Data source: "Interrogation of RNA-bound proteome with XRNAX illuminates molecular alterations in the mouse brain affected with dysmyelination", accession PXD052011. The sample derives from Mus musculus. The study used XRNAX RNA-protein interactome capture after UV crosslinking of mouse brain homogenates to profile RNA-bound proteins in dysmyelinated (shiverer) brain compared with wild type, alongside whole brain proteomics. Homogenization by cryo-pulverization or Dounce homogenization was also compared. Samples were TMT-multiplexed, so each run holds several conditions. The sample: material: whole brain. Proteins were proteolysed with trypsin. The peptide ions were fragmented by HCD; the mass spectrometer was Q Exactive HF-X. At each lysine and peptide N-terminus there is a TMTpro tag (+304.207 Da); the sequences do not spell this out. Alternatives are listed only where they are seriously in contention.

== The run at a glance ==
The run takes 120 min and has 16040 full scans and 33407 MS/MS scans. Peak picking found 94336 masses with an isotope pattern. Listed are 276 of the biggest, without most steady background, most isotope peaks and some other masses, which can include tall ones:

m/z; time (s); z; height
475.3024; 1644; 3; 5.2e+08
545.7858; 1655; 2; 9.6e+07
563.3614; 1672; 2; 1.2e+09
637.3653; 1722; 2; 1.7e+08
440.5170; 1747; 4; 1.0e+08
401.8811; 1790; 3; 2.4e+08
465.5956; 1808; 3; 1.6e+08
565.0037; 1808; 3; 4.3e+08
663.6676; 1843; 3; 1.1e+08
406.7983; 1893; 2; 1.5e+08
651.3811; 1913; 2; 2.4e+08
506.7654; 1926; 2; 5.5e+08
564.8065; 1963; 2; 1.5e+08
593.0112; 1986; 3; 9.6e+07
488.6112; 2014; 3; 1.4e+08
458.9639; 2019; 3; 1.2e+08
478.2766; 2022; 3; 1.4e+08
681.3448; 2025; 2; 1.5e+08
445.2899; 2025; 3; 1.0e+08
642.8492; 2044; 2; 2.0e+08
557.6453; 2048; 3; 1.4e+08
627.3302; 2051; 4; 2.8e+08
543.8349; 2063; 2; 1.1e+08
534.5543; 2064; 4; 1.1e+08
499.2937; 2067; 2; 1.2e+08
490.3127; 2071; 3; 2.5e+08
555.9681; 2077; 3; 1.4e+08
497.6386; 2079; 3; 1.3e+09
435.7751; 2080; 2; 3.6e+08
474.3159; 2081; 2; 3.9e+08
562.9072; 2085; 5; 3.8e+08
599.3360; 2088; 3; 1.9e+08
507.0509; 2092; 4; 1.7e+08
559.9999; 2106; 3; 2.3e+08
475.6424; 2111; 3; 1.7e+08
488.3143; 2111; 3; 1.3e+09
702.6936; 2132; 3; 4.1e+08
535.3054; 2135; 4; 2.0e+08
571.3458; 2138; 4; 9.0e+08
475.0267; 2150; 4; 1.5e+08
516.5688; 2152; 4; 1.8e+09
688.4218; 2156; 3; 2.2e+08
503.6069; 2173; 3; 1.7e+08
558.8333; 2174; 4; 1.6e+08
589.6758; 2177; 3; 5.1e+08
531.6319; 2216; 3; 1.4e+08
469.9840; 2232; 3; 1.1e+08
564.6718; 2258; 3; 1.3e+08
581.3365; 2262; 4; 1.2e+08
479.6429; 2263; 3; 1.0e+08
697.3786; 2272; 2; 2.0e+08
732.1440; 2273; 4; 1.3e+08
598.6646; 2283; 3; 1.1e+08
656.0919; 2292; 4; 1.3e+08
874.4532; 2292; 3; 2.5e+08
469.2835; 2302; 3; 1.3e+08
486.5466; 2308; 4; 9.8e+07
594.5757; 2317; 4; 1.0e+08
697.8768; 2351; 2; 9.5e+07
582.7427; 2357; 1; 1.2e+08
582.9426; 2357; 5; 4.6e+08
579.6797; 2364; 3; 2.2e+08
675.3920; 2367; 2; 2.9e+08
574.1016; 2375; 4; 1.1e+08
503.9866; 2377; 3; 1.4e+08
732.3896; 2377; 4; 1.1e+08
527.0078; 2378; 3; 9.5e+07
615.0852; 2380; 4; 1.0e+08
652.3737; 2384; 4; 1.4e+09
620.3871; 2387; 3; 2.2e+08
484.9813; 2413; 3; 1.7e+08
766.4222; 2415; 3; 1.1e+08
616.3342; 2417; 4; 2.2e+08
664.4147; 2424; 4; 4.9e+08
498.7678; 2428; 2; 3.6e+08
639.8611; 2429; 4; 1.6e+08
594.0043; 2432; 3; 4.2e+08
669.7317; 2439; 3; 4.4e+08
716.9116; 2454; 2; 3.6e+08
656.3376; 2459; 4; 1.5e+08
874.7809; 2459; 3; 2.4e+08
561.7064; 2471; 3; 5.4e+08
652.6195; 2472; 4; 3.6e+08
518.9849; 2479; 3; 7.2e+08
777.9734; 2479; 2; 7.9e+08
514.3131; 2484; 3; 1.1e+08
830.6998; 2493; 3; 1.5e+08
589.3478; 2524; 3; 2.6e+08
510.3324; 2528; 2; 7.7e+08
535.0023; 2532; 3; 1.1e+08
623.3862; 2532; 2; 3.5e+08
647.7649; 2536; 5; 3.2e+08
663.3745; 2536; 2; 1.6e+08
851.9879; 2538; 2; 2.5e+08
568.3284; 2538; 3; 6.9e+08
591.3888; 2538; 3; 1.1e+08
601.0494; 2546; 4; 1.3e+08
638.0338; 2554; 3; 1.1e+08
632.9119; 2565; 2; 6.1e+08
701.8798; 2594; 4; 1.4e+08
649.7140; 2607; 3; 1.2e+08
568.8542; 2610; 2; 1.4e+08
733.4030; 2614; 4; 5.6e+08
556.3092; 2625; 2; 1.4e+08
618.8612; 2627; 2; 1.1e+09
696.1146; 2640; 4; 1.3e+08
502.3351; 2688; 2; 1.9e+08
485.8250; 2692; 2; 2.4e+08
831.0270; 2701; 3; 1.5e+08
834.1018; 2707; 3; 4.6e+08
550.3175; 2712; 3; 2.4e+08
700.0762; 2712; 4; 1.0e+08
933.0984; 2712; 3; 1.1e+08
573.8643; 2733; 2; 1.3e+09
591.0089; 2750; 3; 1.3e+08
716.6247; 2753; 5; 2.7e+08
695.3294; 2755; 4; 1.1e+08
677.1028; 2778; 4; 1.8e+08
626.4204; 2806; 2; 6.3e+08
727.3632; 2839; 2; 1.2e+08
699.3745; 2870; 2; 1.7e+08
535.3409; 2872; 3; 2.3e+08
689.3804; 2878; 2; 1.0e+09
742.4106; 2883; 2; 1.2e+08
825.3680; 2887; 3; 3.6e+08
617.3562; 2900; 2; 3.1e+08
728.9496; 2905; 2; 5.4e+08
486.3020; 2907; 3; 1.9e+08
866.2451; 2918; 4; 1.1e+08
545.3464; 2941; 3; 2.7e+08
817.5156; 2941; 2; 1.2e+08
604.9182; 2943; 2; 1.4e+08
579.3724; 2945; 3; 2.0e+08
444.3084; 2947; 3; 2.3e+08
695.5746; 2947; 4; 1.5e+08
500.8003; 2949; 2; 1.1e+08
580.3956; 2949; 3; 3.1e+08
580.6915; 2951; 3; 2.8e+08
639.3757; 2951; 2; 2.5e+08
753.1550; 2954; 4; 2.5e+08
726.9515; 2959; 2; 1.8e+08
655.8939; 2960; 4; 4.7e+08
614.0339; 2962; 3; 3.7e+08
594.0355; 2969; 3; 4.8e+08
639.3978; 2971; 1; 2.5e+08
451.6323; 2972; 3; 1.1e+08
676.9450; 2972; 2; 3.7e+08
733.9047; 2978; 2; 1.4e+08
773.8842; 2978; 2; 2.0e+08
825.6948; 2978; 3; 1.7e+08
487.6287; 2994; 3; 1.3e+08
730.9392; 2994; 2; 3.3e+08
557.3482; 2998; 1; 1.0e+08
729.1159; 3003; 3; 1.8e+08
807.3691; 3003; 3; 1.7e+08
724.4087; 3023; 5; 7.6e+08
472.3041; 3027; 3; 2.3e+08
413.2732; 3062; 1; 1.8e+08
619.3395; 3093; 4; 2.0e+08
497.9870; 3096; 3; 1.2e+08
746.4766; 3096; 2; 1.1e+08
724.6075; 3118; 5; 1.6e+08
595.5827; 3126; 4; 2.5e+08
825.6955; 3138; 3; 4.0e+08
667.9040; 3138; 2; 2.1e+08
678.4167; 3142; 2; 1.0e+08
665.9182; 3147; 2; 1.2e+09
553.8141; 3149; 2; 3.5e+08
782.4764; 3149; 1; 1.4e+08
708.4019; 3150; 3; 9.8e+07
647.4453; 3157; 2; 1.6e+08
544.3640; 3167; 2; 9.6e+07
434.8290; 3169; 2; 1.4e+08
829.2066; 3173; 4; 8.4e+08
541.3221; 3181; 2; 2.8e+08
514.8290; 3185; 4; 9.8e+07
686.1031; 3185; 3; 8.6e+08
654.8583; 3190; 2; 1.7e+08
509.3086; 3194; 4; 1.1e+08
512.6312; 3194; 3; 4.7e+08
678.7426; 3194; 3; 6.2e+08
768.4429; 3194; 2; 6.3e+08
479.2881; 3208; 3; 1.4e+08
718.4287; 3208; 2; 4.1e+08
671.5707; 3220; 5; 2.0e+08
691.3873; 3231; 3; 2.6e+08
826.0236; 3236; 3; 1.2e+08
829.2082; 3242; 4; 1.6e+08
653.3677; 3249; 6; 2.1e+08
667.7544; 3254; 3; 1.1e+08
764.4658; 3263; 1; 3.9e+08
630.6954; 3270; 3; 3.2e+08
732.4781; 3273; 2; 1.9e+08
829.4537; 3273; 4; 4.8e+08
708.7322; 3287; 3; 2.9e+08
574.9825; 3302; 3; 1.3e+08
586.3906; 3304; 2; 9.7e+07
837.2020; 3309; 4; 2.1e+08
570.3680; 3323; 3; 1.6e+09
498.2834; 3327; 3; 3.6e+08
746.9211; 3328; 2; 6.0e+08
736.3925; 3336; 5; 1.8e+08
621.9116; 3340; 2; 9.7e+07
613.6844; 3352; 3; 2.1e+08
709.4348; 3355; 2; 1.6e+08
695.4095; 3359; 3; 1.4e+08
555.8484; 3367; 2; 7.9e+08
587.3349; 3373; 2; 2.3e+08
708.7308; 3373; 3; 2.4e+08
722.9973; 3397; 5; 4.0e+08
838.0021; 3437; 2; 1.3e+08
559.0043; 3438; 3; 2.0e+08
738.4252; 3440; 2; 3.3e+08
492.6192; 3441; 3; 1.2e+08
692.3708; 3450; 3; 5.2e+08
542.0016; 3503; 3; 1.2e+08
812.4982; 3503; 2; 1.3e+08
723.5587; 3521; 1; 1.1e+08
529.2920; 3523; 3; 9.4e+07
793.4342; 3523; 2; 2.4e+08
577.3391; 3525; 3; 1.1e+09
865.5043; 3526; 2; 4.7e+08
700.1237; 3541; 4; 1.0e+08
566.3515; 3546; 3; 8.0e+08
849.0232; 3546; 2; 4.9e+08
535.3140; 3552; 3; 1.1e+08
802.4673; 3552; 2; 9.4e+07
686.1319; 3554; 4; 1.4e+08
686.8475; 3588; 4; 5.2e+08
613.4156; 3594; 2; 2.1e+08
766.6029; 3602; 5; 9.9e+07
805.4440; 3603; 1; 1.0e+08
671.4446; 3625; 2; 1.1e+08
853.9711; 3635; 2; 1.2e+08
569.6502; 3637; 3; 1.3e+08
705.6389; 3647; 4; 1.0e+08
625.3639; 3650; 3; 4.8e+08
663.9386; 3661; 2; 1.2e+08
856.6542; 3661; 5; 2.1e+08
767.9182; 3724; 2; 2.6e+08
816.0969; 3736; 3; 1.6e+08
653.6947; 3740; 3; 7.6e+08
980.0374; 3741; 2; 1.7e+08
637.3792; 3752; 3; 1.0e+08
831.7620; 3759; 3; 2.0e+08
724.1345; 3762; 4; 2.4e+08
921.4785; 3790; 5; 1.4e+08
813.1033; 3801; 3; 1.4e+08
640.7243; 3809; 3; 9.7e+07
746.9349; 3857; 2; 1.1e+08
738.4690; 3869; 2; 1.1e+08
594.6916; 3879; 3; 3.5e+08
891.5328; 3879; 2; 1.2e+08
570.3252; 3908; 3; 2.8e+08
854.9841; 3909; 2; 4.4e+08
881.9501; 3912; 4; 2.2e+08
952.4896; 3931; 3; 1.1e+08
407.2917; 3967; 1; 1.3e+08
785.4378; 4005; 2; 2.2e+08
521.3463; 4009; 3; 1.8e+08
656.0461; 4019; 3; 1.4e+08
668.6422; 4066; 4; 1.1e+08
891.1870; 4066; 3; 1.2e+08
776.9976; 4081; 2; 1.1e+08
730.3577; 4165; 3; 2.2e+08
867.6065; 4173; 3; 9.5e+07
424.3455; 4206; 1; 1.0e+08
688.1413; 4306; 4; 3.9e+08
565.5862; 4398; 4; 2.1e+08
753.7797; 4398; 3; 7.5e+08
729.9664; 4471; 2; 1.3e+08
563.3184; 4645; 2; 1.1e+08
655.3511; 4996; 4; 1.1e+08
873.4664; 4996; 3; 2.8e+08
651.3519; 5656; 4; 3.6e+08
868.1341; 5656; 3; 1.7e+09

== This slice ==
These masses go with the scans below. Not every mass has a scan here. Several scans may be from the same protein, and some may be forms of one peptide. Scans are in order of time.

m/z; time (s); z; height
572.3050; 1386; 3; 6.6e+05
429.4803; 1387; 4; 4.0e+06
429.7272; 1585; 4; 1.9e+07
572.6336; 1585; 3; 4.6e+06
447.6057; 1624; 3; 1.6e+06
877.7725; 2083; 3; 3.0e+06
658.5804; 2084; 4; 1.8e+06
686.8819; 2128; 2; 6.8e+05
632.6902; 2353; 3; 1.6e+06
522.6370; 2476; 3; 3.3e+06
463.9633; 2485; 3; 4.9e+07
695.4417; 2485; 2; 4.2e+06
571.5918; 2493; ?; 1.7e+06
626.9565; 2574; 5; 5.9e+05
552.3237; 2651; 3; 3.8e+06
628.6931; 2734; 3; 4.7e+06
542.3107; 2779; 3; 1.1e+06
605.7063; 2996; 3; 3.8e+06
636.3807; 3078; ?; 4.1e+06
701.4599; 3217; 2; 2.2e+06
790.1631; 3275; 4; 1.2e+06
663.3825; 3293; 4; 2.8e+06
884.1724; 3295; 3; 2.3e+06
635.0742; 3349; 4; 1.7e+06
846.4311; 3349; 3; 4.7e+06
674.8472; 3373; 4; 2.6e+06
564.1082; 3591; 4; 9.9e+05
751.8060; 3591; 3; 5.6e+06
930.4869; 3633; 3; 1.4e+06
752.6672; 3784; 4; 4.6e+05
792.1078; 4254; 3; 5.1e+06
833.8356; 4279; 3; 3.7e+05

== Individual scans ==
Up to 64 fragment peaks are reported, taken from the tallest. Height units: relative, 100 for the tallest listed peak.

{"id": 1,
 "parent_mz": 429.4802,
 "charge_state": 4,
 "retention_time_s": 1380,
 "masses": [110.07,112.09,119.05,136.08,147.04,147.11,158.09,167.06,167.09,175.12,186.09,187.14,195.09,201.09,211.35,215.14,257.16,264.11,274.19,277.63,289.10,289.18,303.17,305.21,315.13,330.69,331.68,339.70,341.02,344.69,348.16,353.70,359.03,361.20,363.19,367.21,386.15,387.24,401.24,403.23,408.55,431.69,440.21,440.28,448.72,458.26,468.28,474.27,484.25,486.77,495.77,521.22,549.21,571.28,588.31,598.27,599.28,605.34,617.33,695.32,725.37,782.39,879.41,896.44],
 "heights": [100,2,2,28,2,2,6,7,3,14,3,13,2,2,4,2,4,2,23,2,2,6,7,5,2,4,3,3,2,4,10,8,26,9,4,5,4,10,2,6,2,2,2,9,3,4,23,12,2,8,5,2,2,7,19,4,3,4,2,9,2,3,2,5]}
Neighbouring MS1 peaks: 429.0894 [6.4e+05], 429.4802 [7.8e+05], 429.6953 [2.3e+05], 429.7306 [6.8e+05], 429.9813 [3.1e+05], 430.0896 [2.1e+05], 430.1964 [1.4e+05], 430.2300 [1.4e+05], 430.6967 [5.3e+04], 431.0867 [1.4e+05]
Peptide: YHTINGHNAEVR [0.99]
From: Heterogeneous nuclear ribonucleoproteins A2/B1 (Hnrnpa2b1, O88569)
Annotation:
175.12  y1
274.19  y2
403.23  y3
474.27  y4
588.31  y5
725.37  y6
363.19  y6(2+)
782.39  y7
896.44  y8
448.72  y8(2+)
468.28  b1
605.34  b2
303.17  b2(2+)
353.70  b3(2+)
495.77  b6(2+)
158.09  y1-17
257.16  y2-17
571.28  y5-17
879.41  y8-17
440.21  y8-17(2+)
344.69  b3-18(2+)
401.24  b4-18(2+)
458.26  b5-18(2+)
486.77  b6-18(2+)
440.28  a1
167.09  internal GH-28
186.09  internal NA
187.14  internal TI-28
195.09  internal GH
201.09  internal AE
215.14  internal TI
315.13  internal NAE
110.07  immonium H
112.09  immonium R-17
136.08  immonium Y
305.21  whole tag

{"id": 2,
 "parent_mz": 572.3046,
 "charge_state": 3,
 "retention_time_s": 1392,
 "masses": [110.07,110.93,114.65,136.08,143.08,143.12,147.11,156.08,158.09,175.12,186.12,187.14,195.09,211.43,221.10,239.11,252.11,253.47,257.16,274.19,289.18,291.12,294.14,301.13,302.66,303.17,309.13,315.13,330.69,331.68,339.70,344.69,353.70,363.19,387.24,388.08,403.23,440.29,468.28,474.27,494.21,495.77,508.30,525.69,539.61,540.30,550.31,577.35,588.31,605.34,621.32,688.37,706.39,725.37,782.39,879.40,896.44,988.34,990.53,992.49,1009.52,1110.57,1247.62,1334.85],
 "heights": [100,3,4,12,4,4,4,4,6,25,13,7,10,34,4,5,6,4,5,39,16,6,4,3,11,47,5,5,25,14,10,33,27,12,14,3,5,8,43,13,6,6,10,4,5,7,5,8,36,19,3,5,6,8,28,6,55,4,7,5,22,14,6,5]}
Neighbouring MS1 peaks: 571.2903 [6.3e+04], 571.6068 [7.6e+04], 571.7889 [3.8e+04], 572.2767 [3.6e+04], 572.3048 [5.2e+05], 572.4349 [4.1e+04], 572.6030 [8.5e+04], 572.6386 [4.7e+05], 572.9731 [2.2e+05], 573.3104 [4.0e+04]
The same neutral mass as scan 1, in a different charge state and at about the same time. The peaks in common include scan 1's y2, y3, y4, y5, y6, y6(2+), y7 and y8.
Peptide: YHTINGHNAEVR [0.99]
From: Heterogeneous nuclear ribonucleoproteins A2/B1 (Hnrnpa2b1, O88569)
Annotation:
175.12  y1
274.19  y2
403.23  y3
474.27  y4
588.31  y5
725.37  y6
363.19  y6(2+)
782.39  y7
896.44  y8
1009.52  y9
1110.57  y10
1247.62  y11
468.28  b1
605.34  b2
303.17  b2(2+)
706.39  b3
353.70  b3(2+)
990.53  b6
495.77  b6(2+)
621.32  b8(2+)
158.09  y1-17
257.16  y2-17
879.40  y8-17
992.49  y9-17
688.37  b3-18
344.69  b3-18(2+)
440.29  a1
577.35  a2
195.09  internal GH
221.10  internal HT-18
239.11  internal HT
252.11  internal HN
309.13  internal NGH
315.13  internal NAE
110.07  immonium H
136.08  immonium Y

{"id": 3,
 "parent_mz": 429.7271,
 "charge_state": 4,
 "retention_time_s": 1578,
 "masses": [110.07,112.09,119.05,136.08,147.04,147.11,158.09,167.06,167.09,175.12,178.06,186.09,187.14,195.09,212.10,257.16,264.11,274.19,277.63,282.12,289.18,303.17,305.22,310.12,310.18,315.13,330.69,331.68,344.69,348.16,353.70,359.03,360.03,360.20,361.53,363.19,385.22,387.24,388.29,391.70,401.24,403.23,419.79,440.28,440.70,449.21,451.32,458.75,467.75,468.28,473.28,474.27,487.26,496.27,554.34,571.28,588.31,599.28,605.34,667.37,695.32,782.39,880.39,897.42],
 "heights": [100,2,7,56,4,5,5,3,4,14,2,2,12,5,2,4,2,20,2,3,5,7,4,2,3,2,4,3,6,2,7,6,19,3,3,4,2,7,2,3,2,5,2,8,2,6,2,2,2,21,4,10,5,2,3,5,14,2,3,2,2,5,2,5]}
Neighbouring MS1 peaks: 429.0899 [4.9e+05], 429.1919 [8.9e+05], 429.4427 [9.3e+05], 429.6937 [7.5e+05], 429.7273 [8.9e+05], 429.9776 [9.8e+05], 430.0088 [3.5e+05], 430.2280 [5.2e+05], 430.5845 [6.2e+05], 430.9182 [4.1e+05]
Relative to scan 2, this peptide measures about 0.99 Da heavier. The peaks in common include that scan's b3(2+), y1, y2, y3, y4, y5, y6(2+) and y7. Moved by the same mass, divided by the ion's charge: that scan's b6(2+) to 496.27, y8 to 897.42.
Peptide: YHTIN[Deamidated]GHNAEVR [0.99]
From: Heterogeneous nuclear ribonucleoproteins A2/B1 (Hnrnpa2b1, O88569)
Annotation:
175.12  y1
274.19  y2
403.23  y3
474.27  y4
588.31  y5
363.19  y6(2+)
782.39  y7
391.70  y7(2+)
897.42  y8
449.21  y8(2+)
468.28  b1
605.34  b2
303.17  b2(2+)
353.70  b3(2+)
467.75  b5(2+)
496.27  b6(2+)
158.09  y1-17
257.16  y2-17
385.22  y3-18
571.28  y5-17
880.39  y8-17
440.70  y8-17(2+)
344.69  b3-18(2+)
401.24  b4-18(2+)
458.75  b5-18(2+)
487.26  b6-18(2+)
440.28  a1
167.09  internal GH-28
186.09  internal NA
195.09  internal GH
310.12  internal N[Deamidated]GH
315.13  internal NAE
110.07  immonium H
112.09  immonium R-17
136.08  immonium Y
305.22  whole tag

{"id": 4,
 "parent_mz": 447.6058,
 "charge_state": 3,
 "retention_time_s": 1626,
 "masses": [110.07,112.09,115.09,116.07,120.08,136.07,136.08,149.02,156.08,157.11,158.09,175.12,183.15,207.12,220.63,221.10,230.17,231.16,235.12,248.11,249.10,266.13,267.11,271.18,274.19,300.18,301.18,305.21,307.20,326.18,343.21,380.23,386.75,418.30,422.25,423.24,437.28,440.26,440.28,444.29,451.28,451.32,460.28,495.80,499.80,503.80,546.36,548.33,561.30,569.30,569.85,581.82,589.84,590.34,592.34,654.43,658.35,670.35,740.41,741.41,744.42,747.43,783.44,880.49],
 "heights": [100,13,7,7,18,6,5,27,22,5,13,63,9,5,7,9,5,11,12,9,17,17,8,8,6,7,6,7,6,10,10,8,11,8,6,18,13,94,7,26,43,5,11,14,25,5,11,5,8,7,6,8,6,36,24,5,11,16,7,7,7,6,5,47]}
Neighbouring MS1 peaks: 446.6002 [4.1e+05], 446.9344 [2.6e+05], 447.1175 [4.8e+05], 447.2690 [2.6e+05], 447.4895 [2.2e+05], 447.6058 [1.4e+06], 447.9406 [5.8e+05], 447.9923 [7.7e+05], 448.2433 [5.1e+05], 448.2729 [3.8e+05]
Peptide: RPLTEPPAR [0.99]
From: UBX domain-containing protein 7 (Ubxn7, Q6P5G6)
Annotation:
175.12  y1
343.21  y3
440.26  y4
220.63  y4(2+)
569.30  y5
670.35  y6
783.44  y7
880.49  y8
231.16  b1(2+)
451.28  b5(2+)
499.80  b6(2+)
548.33  b7(2+)
157.11  y1-18
158.09  y1-17
326.18  y3-17
422.25  y4-18
423.24  y4-17
271.18  b2-17(2+)
654.43  b3-17
112.09  immonium R-17
305.21  whole tag

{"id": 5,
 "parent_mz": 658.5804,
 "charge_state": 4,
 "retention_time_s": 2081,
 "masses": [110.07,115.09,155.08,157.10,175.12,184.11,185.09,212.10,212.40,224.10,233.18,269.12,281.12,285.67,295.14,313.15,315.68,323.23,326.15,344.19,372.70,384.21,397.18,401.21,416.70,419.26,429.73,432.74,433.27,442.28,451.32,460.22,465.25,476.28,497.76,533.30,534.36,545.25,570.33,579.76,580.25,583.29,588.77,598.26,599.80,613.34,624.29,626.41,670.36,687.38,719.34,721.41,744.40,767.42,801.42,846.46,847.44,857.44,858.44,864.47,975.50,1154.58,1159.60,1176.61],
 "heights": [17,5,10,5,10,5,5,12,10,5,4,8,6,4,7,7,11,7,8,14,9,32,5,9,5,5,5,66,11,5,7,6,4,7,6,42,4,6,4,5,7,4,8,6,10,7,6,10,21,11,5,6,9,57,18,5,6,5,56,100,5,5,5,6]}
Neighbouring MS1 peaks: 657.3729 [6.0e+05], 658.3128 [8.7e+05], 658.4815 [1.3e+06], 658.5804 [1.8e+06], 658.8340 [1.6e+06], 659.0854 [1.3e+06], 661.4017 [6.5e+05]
Peptide: GGGGPGGGGPGGGGASGGPSQPPGGGGPGIR [0.90]
From: Far upstream element-binding protein 2 (Khsrp, Q3U0V1)
Annotation:
175.12  y1
442.28  y4
613.34  y7
670.36  y8
767.42  y9
384.21  y9(2+)
864.47  y10
432.74  y10(2+)
1176.61  y13
419.26  b2
476.28  b3
533.30  b4
687.38  b6
744.40  b7
801.42  b8
858.44  b9
847.44  y10-17
975.50  y11-17
1159.60  y13-17
155.08  internal GP
157.10  internal PS-28
185.09  internal PS
212.10  internal GGP
269.12  internal GGGP
295.14  internal PSQ-18
313.15  internal PSQ
326.15  internal PGGGG
397.18  internal PGGGGA

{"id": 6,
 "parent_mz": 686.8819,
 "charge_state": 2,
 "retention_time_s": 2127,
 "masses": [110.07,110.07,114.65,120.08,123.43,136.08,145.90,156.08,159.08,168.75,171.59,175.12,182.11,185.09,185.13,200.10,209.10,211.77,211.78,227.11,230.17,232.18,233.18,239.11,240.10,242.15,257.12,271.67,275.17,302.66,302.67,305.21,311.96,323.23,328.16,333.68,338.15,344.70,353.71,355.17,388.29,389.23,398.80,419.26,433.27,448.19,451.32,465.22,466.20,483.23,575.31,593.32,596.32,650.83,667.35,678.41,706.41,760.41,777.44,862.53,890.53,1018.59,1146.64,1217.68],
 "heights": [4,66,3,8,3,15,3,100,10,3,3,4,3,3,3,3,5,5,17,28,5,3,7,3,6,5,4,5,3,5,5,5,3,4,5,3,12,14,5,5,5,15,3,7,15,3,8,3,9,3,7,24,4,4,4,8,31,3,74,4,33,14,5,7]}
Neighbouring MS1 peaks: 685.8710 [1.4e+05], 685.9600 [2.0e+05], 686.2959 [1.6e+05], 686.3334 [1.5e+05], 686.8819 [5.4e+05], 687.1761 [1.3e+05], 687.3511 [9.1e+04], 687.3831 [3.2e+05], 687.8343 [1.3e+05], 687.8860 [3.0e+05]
Peptide: NSSLALQQAH [0.99]
From: Huntingtin (Htt, P42859)
Annotation:
156.08  y1
227.11  y2
355.17  y3
483.23  y4
596.32  y5
667.35  y6
419.26  b1
593.32  b3
706.41  b4
777.44  b5
890.53  b6
1018.59  b7
1146.64  b8
1217.68  b9
209.10  y2-18
338.15  y3-17
465.22  y4-18
466.20  y4-17
575.31  b3-18
760.41  b5-17
678.41  a4
862.53  a6
185.13  internal LA
200.10  internal QA
242.15  internal LQ
257.12  internal QQ
328.16  internal QQA
110.07  immonium H
305.21  whole tag

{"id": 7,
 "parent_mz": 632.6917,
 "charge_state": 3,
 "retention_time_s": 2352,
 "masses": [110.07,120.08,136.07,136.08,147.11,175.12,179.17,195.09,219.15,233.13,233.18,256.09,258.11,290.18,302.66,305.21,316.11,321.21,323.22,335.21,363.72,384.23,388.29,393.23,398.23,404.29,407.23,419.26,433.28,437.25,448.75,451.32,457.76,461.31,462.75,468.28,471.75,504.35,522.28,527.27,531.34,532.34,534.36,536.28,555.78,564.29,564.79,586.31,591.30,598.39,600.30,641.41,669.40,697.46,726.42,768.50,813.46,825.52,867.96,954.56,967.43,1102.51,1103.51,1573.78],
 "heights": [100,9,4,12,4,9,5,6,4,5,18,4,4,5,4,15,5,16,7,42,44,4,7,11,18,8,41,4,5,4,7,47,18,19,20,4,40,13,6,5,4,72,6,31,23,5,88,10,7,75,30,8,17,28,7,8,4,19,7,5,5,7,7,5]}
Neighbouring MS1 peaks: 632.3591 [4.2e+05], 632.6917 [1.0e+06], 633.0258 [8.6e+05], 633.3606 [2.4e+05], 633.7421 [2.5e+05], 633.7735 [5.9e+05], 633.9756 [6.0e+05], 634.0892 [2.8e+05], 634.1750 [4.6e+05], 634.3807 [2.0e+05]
Peptide: VGAHGSEEGAVFK [0.99]
From: Cytoskeleton-associated protein 4 (Ckap4, Q8BMK4)
Annotation:
451.32  y1
598.39  y2
697.46  y3
768.50  y4
825.52  y5
954.56  y6
404.29  b1
461.31  b2
532.34  b3
669.40  b4
335.21  b4(2+)
726.42  b5
363.72  b5(2+)
813.46  b6
407.23  b6(2+)
471.75  b7(2+)
536.28  b8(2+)
564.79  b9(2+)
600.30  b10(2+)
398.23  b6-18(2+)
462.75  b7-18(2+)
527.27  b8-18(2+)
555.78  b9-18(2+)
591.30  b10-18(2+)
504.35  a3
641.41  a4
195.09  internal HG
258.11  internal EGA
316.11  internal EEG
110.07  immonium H
120.08  immonium F
305.21  whole tag

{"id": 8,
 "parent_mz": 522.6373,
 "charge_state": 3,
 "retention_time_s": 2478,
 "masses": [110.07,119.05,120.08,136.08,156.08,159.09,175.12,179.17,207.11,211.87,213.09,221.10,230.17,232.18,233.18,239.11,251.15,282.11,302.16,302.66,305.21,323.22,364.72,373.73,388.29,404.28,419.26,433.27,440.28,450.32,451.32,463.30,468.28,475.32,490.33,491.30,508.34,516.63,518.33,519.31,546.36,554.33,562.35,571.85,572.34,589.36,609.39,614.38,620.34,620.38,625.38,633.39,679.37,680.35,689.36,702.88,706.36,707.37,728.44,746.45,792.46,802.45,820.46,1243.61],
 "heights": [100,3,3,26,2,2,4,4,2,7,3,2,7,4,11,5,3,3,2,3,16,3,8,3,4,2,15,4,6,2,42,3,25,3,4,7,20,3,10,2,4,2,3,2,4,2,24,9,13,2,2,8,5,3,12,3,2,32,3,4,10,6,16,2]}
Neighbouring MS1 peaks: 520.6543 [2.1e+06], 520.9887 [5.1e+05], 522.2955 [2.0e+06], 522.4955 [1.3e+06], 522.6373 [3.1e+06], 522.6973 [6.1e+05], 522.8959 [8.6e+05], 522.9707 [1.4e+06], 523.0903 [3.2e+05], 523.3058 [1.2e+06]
Peptide: WESLHTGK [0.99]
From: Thyroid hormone receptor-associated protein 3 (Thrap3, Q569Z6)
Annotation:
451.32  y1
508.34  y2
609.39  y3
746.45  y4
373.73  y4(2+)
491.30  b1
620.34  b2
707.37  b3
820.46  b4
490.33  y2-18
728.44  y4-18
364.72  y4-18(2+)
689.36  b3-18
802.45  b4-18
463.30  a1
679.37  a3
792.46  a4
516.63  p-18(3+)
221.10  internal HT-18
239.11  internal HT
251.15  internal LH
110.07  immonium H
159.09  immonium W
305.21  whole tag

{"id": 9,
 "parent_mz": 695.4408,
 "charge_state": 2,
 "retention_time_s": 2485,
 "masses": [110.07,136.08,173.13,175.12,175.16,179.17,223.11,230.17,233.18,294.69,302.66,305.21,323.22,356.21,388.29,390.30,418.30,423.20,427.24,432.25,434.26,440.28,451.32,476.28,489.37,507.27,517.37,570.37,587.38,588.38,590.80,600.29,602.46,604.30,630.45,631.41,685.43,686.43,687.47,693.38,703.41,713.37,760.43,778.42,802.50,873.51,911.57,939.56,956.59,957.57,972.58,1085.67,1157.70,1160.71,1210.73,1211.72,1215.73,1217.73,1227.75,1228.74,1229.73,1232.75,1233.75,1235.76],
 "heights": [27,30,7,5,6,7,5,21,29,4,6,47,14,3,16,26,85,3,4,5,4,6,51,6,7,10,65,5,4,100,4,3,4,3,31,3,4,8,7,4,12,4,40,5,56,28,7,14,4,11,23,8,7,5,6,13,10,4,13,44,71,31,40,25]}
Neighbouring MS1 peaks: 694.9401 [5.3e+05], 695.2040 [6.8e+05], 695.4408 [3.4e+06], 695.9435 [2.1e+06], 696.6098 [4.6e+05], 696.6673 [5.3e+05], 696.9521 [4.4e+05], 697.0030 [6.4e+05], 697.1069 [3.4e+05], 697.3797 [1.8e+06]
Peptide: LVIGDHK [0.99]
From: Small acidic protein (Smap, Q9R0P4)
Annotation:
451.32  y1
588.38  y2
703.41  y3
760.43  y4
873.51  y5
972.58  y6
418.30  b1
517.37  b2
630.45  b3
687.47  b4
802.50  b5
939.56  b6
570.37  y2-18
390.30  a1
489.37  a2
602.46  a3
911.57  a6
686.43  p-18(2+)
423.20  internal IGDH
110.07  immonium H
305.21  whole tag

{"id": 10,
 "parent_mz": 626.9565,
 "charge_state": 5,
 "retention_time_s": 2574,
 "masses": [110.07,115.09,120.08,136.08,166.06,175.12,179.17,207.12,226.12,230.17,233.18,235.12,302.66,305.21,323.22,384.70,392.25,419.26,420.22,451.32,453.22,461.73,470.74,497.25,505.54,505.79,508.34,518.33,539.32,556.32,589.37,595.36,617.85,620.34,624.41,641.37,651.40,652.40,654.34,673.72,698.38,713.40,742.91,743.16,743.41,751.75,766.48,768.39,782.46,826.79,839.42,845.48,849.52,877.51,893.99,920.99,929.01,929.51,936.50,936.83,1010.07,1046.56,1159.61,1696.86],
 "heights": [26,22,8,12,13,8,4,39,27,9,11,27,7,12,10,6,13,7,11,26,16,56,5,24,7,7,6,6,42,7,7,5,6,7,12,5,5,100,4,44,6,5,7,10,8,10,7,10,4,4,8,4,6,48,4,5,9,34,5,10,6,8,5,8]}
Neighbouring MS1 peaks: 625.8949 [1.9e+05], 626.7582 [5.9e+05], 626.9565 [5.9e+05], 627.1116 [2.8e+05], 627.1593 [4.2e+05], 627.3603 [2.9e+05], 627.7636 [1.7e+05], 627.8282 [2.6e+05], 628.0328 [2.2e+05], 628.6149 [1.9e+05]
Peptide: GGFSDADVKM[Oxidation]KSDPFAPK at M+1 [0.70]; alternatively GGFSDADVKMKSDP[Oxidation]FAPK at M+1 [0.05]
From: Thyroid hormone receptor-associated protein 3 (Thrap3, Q569Z6), if the peptide is right
Annotation (top candidate):
451.32  y1
766.48  y4
419.26  b2
768.39  b5
839.42  b6
743.41  b9(2+)
120.08  immonium F
305.21  whole tag

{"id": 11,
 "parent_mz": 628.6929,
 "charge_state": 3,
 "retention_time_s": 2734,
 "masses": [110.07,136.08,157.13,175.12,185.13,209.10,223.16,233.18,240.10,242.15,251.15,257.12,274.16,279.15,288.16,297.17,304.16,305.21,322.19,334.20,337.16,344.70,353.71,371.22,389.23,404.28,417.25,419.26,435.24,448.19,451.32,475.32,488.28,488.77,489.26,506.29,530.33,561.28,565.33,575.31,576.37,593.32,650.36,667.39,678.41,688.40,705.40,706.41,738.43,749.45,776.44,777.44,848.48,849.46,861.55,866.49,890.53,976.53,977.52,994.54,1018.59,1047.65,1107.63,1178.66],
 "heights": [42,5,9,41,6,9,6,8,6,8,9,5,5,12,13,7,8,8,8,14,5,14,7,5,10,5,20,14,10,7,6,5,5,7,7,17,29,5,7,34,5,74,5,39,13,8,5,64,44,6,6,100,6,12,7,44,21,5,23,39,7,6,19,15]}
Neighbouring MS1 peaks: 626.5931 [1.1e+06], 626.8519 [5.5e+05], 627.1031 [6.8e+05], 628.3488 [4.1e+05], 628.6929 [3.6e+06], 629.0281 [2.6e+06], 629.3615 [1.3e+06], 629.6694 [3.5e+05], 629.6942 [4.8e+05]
Relative to scan 6, this peptide measures about 511.31 Da heavier. The peaks in common include scan 6's b1, b3, b4, b5, b6 and b7. Shifted by that mass: that scan's y1 to 667.39 (y5 here), y2 to 738.43 (y6 here), y3 to 866.49 (y7 here), y4 to 994.54 (y8 here), y5 to 1107.63 (y9 here).
Peptide: NSSLALQQAHLLER [0.99]
From: Huntingtin (Htt, P42859)
Annotation:
175.12  y1
304.16  y2
417.25  y3
530.33  y4
667.39  y5
334.20  y5(2+)
738.43  y6
866.49  y7
994.54  y8
1107.63  y9
1178.66  y10
419.26  b1
506.29  b2
593.32  b3
706.41  b4
777.44  b5
890.53  b6
1018.59  b7
650.36  y5-17
848.48  y7-18
849.46  y7-17
976.53  y8-18
977.52  y8-17
488.77  y8-18(2+)
488.28  b2-18
489.26  b2-17
575.31  b3-18
688.40  b4-18
565.33  a3
678.41  a4
749.45  a5
157.13  internal LA-28
185.13  internal LA
209.10  internal AH
223.16  internal HL-28
242.15  internal LQ
251.15  internal HL
257.12  internal QQ
322.19  internal AHL
337.16  internal QAH
110.07  immonium H
305.21  whole tag

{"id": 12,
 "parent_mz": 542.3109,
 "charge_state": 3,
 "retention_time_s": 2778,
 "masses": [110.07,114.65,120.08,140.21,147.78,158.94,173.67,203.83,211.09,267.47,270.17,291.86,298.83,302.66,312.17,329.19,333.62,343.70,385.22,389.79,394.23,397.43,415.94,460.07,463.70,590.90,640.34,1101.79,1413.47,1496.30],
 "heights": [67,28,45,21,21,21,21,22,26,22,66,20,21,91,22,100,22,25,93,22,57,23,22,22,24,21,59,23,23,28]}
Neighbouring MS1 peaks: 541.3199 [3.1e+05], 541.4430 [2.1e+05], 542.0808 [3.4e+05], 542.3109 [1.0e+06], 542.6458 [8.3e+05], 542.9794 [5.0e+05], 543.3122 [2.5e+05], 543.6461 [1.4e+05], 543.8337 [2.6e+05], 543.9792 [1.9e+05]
Peptide: PHFTVVPVDGPR [0.90]
From: Solute carrier family 12 member 4 (Slc12a4, Q9JIS8)
Annotation:
329.19  y3
640.34  y6
270.17  b2(2+)
343.70  b3(2+)
394.23  b4(2+)
312.17  y3-17
385.22  b4-18(2+)
110.07  immonium H
120.08  immonium F

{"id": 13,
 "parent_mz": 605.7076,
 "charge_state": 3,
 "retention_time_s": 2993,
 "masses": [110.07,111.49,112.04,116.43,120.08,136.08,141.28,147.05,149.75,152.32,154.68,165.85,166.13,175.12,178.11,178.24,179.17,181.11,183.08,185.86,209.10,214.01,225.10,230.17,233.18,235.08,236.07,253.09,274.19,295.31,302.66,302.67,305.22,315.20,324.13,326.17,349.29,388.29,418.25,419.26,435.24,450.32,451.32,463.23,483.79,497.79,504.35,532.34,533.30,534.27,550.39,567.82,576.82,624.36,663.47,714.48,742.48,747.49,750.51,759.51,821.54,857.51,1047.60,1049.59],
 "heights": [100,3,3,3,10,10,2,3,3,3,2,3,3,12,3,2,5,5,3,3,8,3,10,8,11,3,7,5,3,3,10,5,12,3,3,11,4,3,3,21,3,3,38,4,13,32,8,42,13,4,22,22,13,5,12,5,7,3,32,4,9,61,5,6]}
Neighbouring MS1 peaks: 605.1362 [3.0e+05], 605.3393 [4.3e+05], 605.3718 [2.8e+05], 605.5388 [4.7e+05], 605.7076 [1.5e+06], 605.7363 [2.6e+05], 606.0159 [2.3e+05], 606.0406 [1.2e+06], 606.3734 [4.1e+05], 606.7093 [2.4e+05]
Peptide: NLPLDHASLVK [0.99]
From: Histone-lysine N-methyltransferase SETD1A (Setd1a, E9PYH6)
Annotation:
451.32  y1
550.39  y2
663.47  y3
750.51  y4
821.54  y5
419.26  b1
532.34  b2
742.48  b4
857.51  b5
497.79  b6(2+)
533.30  b7(2+)
576.82  b8(2+)
1047.60  b7-18
567.82  b8-18(2+)
624.36  b9-18(2+)
504.35  a2
714.48  a4
181.11  internal HA-28
209.10  internal HA
225.10  internal DH-28
253.09  internal DH
324.13  internal DHA
326.17  internal PLD
463.23  internal PLDH
534.27  internal PLDHA
110.07  immonium H
305.22  whole tag

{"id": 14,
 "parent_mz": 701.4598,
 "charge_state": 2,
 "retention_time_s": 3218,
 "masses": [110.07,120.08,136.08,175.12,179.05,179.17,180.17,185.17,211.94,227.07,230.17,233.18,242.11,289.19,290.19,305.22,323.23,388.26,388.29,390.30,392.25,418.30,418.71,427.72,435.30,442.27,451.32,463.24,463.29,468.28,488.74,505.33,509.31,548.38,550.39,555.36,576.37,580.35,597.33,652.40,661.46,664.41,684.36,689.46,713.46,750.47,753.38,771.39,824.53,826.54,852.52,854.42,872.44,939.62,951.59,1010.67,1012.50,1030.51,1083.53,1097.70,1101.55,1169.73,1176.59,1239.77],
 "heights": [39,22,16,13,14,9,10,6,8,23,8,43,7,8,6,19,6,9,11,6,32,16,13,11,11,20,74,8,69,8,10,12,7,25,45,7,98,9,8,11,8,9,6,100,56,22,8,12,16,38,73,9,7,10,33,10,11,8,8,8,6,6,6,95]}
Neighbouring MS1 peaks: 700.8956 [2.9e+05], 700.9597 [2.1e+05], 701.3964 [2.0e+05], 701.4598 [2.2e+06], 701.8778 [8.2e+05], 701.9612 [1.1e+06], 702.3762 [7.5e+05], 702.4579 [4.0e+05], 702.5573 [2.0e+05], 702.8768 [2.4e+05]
Peptide: SAILYVK [0.90]
From: Integrin alpha-V (Itgav, P43406)
Annotation:
451.32  y1
550.39  y2
713.46  y3
826.54  y4
939.62  y5
1010.67  y6
392.25  b1
463.29  b2
576.37  b3
689.46  b4
852.52  b5
951.59  b6
435.30  a2
548.38  a3
661.46  a4
824.53  a5
136.08  immonium Y
305.22  whole tag

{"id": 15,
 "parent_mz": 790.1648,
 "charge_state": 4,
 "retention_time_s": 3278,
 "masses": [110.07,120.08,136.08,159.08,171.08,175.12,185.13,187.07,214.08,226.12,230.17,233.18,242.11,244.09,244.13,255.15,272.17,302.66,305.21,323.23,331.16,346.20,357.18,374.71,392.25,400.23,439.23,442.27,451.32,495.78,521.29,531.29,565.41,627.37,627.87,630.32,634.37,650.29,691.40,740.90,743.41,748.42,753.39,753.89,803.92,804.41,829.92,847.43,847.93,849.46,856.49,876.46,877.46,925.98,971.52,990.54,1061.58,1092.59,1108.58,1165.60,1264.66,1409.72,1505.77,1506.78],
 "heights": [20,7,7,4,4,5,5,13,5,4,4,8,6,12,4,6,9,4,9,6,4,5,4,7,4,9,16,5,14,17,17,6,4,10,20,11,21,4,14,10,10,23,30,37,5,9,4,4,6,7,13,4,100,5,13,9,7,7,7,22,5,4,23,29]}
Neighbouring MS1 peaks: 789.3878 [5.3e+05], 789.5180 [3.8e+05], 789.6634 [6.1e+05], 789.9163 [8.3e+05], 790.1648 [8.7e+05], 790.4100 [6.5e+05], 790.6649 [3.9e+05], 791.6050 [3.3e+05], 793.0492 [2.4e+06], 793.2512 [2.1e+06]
Peptide: SEIGGELAASSGVSTPGSVGHDIITEQPR at M+2 [0.99]
From: Huntingtin (Htt, P42859)
Annotation:
175.12  y1
272.17  y2
400.23  y3
630.32  y5
743.41  y6
856.49  y7
971.52  y8
1108.58  y9
1165.60  y10
1264.66  y11
1505.77  y14
753.39  y14(2+)
803.92  y15(2+)
847.43  y16(2+)
392.25  b1
521.29  b2
634.37  b3
691.40  b4
748.42  b5
877.46  b6
990.54  b7
1061.58  b8
255.15  y2-17
849.46  a6
159.08  internal AS
185.13  internal LA
187.07  internal GE
226.12  internal QP
242.11  internal PGS
244.09  internal GGE
244.13  internal SGV
331.16  internal SSGV
357.18  internal EIGG
110.07  immonium H
305.21  whole tag
753.89  y14(2+) 13C
804.41  y15(2+) 13C
847.93  y16(2+) 13C
1506.78  y14 13C

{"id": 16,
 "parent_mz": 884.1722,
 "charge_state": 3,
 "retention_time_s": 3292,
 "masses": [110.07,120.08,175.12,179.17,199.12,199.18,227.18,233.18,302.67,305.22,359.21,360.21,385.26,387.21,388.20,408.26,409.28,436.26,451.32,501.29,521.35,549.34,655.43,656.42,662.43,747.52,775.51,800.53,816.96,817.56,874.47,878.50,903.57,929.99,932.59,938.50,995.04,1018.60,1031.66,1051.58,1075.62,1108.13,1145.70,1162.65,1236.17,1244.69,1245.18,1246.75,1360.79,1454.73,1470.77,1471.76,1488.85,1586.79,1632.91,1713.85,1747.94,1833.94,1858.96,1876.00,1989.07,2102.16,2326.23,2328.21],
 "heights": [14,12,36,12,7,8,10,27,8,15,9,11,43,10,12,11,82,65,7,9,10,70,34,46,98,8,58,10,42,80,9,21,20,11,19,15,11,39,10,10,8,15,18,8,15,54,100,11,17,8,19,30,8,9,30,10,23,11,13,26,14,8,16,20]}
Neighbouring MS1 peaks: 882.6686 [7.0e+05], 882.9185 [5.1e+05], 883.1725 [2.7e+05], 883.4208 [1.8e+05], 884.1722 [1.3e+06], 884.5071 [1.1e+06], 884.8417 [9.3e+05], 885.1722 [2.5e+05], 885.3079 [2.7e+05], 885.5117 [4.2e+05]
Peptide: MILIQDGSQNTNVDKPLR [0.99]
From: Far upstream element-binding protein 2 (Khsrp, Q3U0V1)
Annotation:
175.12  y1
385.26  y3
817.56  y4
409.28  y4(2+)
932.59  y5
1031.66  y6
1145.70  y7
1246.75  y8
1360.79  y9
1488.85  y10
1632.91  y12
816.96  y12(2+)
1747.94  y13
874.47  y13(2+)
1876.00  y14
938.50  y14(2+)
1989.07  y15
995.04  y15(2+)
2102.16  y16
1051.58  y16(2+)
1108.13  y17(2+)
436.26  b1
549.34  b2
662.43  b3
775.51  b4
903.57  b5
1018.60  b6
1075.62  b7
1162.65  b8
1833.94  b14
800.53  y4-17
1858.96  y14-17
929.99  y14-17(2+)
408.26  a1
521.35  a2
747.52  a4
878.50  p-17(3+)
199.18  internal IL-28
227.18  internal IL
305.22  whole tag

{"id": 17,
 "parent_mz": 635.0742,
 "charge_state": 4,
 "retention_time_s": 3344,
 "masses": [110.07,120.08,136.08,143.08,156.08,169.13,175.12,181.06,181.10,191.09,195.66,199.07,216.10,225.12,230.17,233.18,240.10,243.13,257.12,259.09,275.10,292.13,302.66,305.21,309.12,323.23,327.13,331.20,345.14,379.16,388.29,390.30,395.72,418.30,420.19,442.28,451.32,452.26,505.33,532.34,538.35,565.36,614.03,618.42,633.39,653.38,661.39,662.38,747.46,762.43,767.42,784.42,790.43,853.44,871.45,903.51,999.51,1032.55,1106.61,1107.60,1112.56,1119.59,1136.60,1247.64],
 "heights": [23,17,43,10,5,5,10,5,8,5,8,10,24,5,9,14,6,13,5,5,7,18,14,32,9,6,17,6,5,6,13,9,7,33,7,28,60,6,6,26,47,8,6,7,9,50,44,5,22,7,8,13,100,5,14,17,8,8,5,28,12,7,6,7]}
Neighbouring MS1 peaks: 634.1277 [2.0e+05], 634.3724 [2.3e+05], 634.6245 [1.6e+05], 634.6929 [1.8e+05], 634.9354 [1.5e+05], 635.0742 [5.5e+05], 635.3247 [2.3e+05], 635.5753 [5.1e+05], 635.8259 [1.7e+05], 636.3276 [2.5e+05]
Peptide: INEELESQYQQSMDSK [0.99]
From: Small acidic protein (Smap, Q9R0P4)
Annotation:
451.32  y1
538.35  y2
653.38  y3
784.42  y4
871.45  y5
999.51  y6
418.30  b1
532.34  b2
661.39  b3
790.43  b4
903.51  b5
1032.55  b6
1119.59  b7
1247.64  b8
853.44  y5-18
390.30  a1
633.39  a3
762.43  a4
216.10  internal SQ
225.12  internal EL-18
243.13  internal EL
257.12  internal QQ
259.09  internal EE
292.13  internal QY
327.13  internal ESQ-18
345.14  internal ESQ
379.16  internal SQY
420.19  internal QYQ
136.08  immonium Y
305.21  whole tag

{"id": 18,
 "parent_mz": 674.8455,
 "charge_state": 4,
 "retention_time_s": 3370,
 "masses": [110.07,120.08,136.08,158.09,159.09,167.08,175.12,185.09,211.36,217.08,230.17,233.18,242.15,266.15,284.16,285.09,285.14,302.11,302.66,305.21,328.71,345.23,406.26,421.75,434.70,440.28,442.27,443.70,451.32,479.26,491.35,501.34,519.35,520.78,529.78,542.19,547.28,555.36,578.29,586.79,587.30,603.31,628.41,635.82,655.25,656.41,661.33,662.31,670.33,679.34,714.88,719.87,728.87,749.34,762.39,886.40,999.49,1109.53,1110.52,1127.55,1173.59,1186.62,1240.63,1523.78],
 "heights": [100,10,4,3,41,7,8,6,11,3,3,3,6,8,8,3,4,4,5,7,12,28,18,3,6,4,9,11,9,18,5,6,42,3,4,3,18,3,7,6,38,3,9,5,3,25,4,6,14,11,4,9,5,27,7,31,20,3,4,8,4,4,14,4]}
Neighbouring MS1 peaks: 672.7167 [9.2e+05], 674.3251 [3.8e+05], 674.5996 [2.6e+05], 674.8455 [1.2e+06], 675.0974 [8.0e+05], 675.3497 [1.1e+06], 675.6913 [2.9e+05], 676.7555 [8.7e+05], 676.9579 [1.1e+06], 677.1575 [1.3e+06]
Peptide: TLHWDTDPSVLQLHSDSDLGR [0.99]
From: Cytoplasmic dynein 1 intermediate chain 2 (Dync1i2, D6Q0F5)
Annotation:
175.12  y1
345.23  y3
547.28  y5
662.31  y6
749.34  y7
886.40  y8
443.70  y8(2+)
999.49  y9
1127.55  y10
1240.63  y11
1523.78  y14
762.39  y14(2+)
406.26  b1
519.35  b2
656.41  b3
328.71  b3(2+)
421.75  b4(2+)
479.26  b5(2+)
529.78  b6(2+)
1173.59  b7
587.30  b7(2+)
635.82  b8(2+)
679.34  b9(2+)
728.87  b10(2+)
158.09  y1-17
434.70  y8-18(2+)
1109.53  y10-18
1110.52  y10-17
501.34  b2-18
520.78  b6-18(2+)
578.29  b7-18(2+)
719.87  b10-18(2+)
491.35  a2
628.41  a3
167.08  internal PS-18
185.09  internal PS
217.08  internal DT
242.15  internal LQ
266.15  internal PSV-18
284.16  internal PSV
302.11  internal WD
110.07  immonium H
159.09  immonium W
305.21  whole tag

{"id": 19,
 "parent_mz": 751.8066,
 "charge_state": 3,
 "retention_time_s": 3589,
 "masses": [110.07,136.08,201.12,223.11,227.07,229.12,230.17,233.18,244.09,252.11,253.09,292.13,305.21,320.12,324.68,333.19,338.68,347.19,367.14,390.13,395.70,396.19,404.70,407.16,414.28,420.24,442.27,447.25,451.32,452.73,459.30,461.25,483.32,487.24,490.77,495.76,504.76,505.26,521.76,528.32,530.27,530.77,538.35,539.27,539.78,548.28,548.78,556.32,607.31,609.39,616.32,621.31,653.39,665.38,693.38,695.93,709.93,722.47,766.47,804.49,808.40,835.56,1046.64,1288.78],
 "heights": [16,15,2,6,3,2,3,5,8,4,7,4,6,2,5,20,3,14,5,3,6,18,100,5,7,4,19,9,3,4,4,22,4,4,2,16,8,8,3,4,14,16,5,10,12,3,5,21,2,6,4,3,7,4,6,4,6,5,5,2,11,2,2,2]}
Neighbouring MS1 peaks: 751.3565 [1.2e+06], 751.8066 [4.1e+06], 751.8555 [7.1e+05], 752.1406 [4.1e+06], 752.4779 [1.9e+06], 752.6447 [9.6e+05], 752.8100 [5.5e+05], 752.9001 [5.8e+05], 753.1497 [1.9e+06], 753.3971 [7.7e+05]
Peptide: DLKPENLLLASK [0.90]
From: Calcium/calmodulin-dependent protein kinase type II subunit alpha (Camk2a, P11798) (or a close relative)
Annotation:
451.32  y1
538.35  y2
609.39  y3
722.47  y4
835.56  y5
1288.78  y9
420.24  b1
483.32  b3(2+)
653.39  b6(2+)
709.93  b7(2+)
766.47  b8(2+)
305.21  whole tag

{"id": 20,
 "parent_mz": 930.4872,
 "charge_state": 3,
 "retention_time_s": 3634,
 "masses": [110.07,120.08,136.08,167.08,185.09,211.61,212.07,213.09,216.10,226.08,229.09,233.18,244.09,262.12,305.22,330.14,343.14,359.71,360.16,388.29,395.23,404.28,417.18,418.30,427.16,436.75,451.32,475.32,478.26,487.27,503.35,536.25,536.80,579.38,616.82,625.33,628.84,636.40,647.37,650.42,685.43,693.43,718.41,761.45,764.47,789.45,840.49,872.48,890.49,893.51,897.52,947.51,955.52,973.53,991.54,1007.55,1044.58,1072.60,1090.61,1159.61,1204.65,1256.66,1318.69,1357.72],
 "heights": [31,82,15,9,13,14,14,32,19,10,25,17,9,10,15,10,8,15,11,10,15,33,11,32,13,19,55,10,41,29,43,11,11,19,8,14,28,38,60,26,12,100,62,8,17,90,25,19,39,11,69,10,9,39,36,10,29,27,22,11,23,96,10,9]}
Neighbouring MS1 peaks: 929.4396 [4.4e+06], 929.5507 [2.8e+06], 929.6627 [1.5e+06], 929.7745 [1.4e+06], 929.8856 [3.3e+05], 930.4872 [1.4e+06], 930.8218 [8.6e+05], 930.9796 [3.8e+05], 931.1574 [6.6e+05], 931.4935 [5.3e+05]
Peptide: IGGDAATTVNNNTPDFGFGGQK [0.99]
From: Far upstream element-binding protein 2 (Khsrp, Q3U0V1)
Annotation:
451.32  y1
579.38  y2
636.40  y3
693.43  y4
840.49  y5
897.52  y6
1044.58  y7
1159.61  y8
1256.66  y9
628.84  y9(2+)
1357.72  y10
418.30  b1
475.32  b2
647.37  b4
718.41  b5
789.45  b6
890.49  b7
991.54  b8
1090.61  b9
1204.65  b10
1318.69  b11
872.48  b7-18
973.53  b8-18
1072.60  b9-18
761.45  a6
185.09  internal PD-28
213.09  internal PD
216.10  internal NT
229.09  internal NN
244.09  internal GDA
262.12  internal GFG
330.14  internal NNT
343.14  internal NNN
360.16  internal PDF
417.18  internal PDFG
120.08  immonium F
305.22  whole tag

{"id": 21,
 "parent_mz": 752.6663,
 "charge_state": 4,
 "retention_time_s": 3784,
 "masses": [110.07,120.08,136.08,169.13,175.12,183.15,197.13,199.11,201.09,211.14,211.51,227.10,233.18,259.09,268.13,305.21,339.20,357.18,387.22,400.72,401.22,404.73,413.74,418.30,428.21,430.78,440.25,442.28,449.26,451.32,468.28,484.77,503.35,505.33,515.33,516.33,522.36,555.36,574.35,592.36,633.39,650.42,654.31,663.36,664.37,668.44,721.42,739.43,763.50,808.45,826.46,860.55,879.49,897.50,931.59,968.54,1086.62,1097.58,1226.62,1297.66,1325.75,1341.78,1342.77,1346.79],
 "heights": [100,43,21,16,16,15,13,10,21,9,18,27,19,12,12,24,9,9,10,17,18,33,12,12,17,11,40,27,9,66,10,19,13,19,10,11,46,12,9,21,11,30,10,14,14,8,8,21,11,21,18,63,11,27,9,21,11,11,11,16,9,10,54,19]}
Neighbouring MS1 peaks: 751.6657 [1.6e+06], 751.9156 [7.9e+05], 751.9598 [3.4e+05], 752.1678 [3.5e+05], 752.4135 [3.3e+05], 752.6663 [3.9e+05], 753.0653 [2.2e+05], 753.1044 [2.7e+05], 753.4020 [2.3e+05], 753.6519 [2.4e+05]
Peptide: TVSFSAAEEAPVPEPSTAAPLQAK at M+1 [0.99]
From: Histone-lysine N-methyltransferase SETD1A (Setd1a, E9PYH6)
Annotation:
451.32  y1
522.36  y2
650.42  y3
763.50  y4
860.55  y5
430.78  y5(2+)
931.59  y6
505.33  b2
592.36  b3
739.43  b4
826.46  b5
897.50  b6
968.54  b7
1097.58  b8
1226.62  b9
1297.66  b10
633.39  y3-17
574.35  b3-18
721.42  b4-18
808.45  b5-18
879.49  b6-18
339.20  internal PLQ
357.18  internal PSTA
428.21  internal PSTAA
120.08  immonium F
305.21  whole tag

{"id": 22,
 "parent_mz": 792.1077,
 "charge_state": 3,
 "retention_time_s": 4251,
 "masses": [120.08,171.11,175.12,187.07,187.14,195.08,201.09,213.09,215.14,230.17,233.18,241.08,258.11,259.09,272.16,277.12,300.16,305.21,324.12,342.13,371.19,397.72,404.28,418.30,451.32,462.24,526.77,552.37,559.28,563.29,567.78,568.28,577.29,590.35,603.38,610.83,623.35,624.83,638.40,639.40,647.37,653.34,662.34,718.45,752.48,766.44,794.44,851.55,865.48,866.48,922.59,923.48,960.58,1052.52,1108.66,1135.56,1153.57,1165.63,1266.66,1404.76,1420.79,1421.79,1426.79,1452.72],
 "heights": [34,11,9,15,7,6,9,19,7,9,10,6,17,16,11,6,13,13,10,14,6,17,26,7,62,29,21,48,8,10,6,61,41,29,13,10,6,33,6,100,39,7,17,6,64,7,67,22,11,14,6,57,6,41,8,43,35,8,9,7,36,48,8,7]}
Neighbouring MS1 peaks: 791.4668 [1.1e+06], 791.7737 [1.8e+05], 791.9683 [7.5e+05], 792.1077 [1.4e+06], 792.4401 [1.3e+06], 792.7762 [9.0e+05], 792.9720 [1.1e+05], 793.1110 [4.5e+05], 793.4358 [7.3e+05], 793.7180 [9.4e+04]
Peptide: VGEGFEETLGEAVISTK [0.50]; alternatively VGEGFEETLGEAVLSTK [0.50]
From: Alpha-internexin (Ina, P46660)
Annotation (top candidate):
451.32  y1
552.37  y2
639.40  y3
752.48  y4
851.55  y5
922.59  y6
1108.66  y8
404.28  b1
590.35  b3
647.37  b4
794.44  b5
923.48  b6
1052.52  b7
1153.57  b8
1266.66  b9
1452.72  b11
1135.56  b8-18
766.44  a5
171.11  internal LG
187.07  internal GE
187.14  internal TL-28
201.09  internal EA
215.14  internal TL
241.08  internal EE-18
258.11  internal GEA
259.09  internal EE
272.16  internal TLG
277.12  internal FE
300.16  internal LGE
371.19  internal LGEA
120.08  immonium F
305.21  whole tag

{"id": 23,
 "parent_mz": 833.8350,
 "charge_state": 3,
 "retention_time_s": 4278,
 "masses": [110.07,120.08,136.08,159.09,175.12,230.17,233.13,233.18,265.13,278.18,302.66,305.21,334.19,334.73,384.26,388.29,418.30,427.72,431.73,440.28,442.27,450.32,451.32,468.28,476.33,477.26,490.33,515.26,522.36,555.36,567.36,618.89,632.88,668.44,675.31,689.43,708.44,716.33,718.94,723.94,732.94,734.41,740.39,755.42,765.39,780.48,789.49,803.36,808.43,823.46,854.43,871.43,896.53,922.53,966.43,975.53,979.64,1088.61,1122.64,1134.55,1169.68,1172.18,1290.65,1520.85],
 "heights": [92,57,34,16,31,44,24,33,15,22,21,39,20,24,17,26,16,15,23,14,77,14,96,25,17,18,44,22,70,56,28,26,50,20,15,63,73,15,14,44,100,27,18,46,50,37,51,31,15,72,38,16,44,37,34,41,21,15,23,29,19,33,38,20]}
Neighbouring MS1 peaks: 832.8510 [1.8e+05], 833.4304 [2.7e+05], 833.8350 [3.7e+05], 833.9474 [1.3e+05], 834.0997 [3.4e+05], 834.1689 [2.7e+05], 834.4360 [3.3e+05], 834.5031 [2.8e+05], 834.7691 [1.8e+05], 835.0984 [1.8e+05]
Peptide: LKEPGMLSLVDWAK [0.99]
From: Histone-lysine N-methyltransferase SETD1A (Setd1a, E9PYH6)
Annotation:
451.32  y1
522.36  y2
708.44  y3
823.46  y4
922.53  y5
1122.64  y7
1520.85  y11
418.30  b1
979.64  b3
490.33  b3(2+)
567.36  b5(2+)
632.88  b6(2+)
689.43  b7(2+)
732.94  b8(2+)
789.49  b9(2+)
896.53  b11(2+)
723.94  b8-18(2+)
780.48  b9-18(2+)
159.09  immonium W
305.21  whole tag

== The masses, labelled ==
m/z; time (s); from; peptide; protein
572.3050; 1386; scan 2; YHTINGHNAEVR; Hnrnpa2b1
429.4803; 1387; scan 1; YHTINGHNAEVR; Hnrnpa2b1
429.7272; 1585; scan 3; YHTIN[Deamidated]GHNAEVR; Hnrnpa2b1
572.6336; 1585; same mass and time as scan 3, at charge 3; YHTIN[Deamidated]GHNAEVR; Hnrnpa2b1
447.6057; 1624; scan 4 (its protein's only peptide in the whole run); RPLTEPPAR; Ubxn7 (rests on one peptide)
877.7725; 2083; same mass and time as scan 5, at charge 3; GGGGPGGGGPGGGGASGGPSQPPGGGGPGIR; Khsrp
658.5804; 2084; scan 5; GGGGPGGGGPGGGGASGGPSQPPGGGGPGIR; Khsrp
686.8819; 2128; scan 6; NSSLALQQAH; Htt
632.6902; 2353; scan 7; VGAHGSEEGAVFK; Ckap4
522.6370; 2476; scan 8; WESLHTGK; Thrap3
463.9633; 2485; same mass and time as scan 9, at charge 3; LVIGDHK; Smap
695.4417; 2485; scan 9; LVIGDHK; Smap
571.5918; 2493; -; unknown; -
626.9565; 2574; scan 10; GGFSDADVKM[Oxidation]KSDPFAPK at M+1 (uncertain); Thrap3, if the peptide is right
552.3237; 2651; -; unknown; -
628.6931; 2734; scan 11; NSSLALQQAHLLER; Htt
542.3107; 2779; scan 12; PHFTVVPVDGPR; Slc12a4
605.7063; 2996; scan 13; NLPLDHASLVK; Setd1a
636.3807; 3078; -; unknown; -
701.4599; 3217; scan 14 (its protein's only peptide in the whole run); SAILYVK; Itgav (rests on one peptide)
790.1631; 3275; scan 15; SEIGGELAASSGVSTPGSVGHDIITEQPR at M+2; Htt
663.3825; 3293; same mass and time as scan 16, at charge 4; MILIQDGSQNTNVDKPLR; Khsrp
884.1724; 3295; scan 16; MILIQDGSQNTNVDKPLR; Khsrp
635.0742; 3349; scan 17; INEELESQYQQSMDSK; Smap
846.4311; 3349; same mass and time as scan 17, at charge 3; INEELESQYQQSMDSK; Smap
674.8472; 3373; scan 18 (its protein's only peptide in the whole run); TLHWDTDPSVLQLHSDSDLGR; Dync1i2 (rests on one peptide)
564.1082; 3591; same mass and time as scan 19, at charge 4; DLKPENLLLASK; Camk2a (or a close relative)
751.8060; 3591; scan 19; DLKPENLLLASK; Camk2a (or a close relative)
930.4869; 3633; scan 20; IGGDAATTVNNNTPDFGFGGQK; Khsrp
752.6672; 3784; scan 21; TVSFSAAEEAPVPEPSTAAPLQAK at M+1; Setd1a
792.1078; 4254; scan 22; VGEGFEETLGEAVISTK (I or L uncertain); Ina
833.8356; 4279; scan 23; LKEPGMLSLVDWAK; Setd1a

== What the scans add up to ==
- Scans 5, 16 and 20: 3 peptides of Far upstream element-binding protein 2 (Khsrp, Q3U0V1). These scans cover residues 41-71, 89-110 and 268-285 of its 748 residues.
- Scans 6, 11 and 15: 3 peptides of Huntingtin (Htt, P42859). These scans cover residues 451-479 and 599-612 of its 3119 residues.
- Scans 9 and 17: 2 peptides of Small acidic protein (Smap, Q9R0P4). These scans cover residues 56-62 and 76-91 of its 181 residues.
- Scans 13, 21 and 23: 3 peptides of Histone-lysine N-methyltransferase SETD1A (Setd1a, E9PYH6). These scans cover residues 870-883, 1174-1197 and 1216-1226 of its 1716 residues.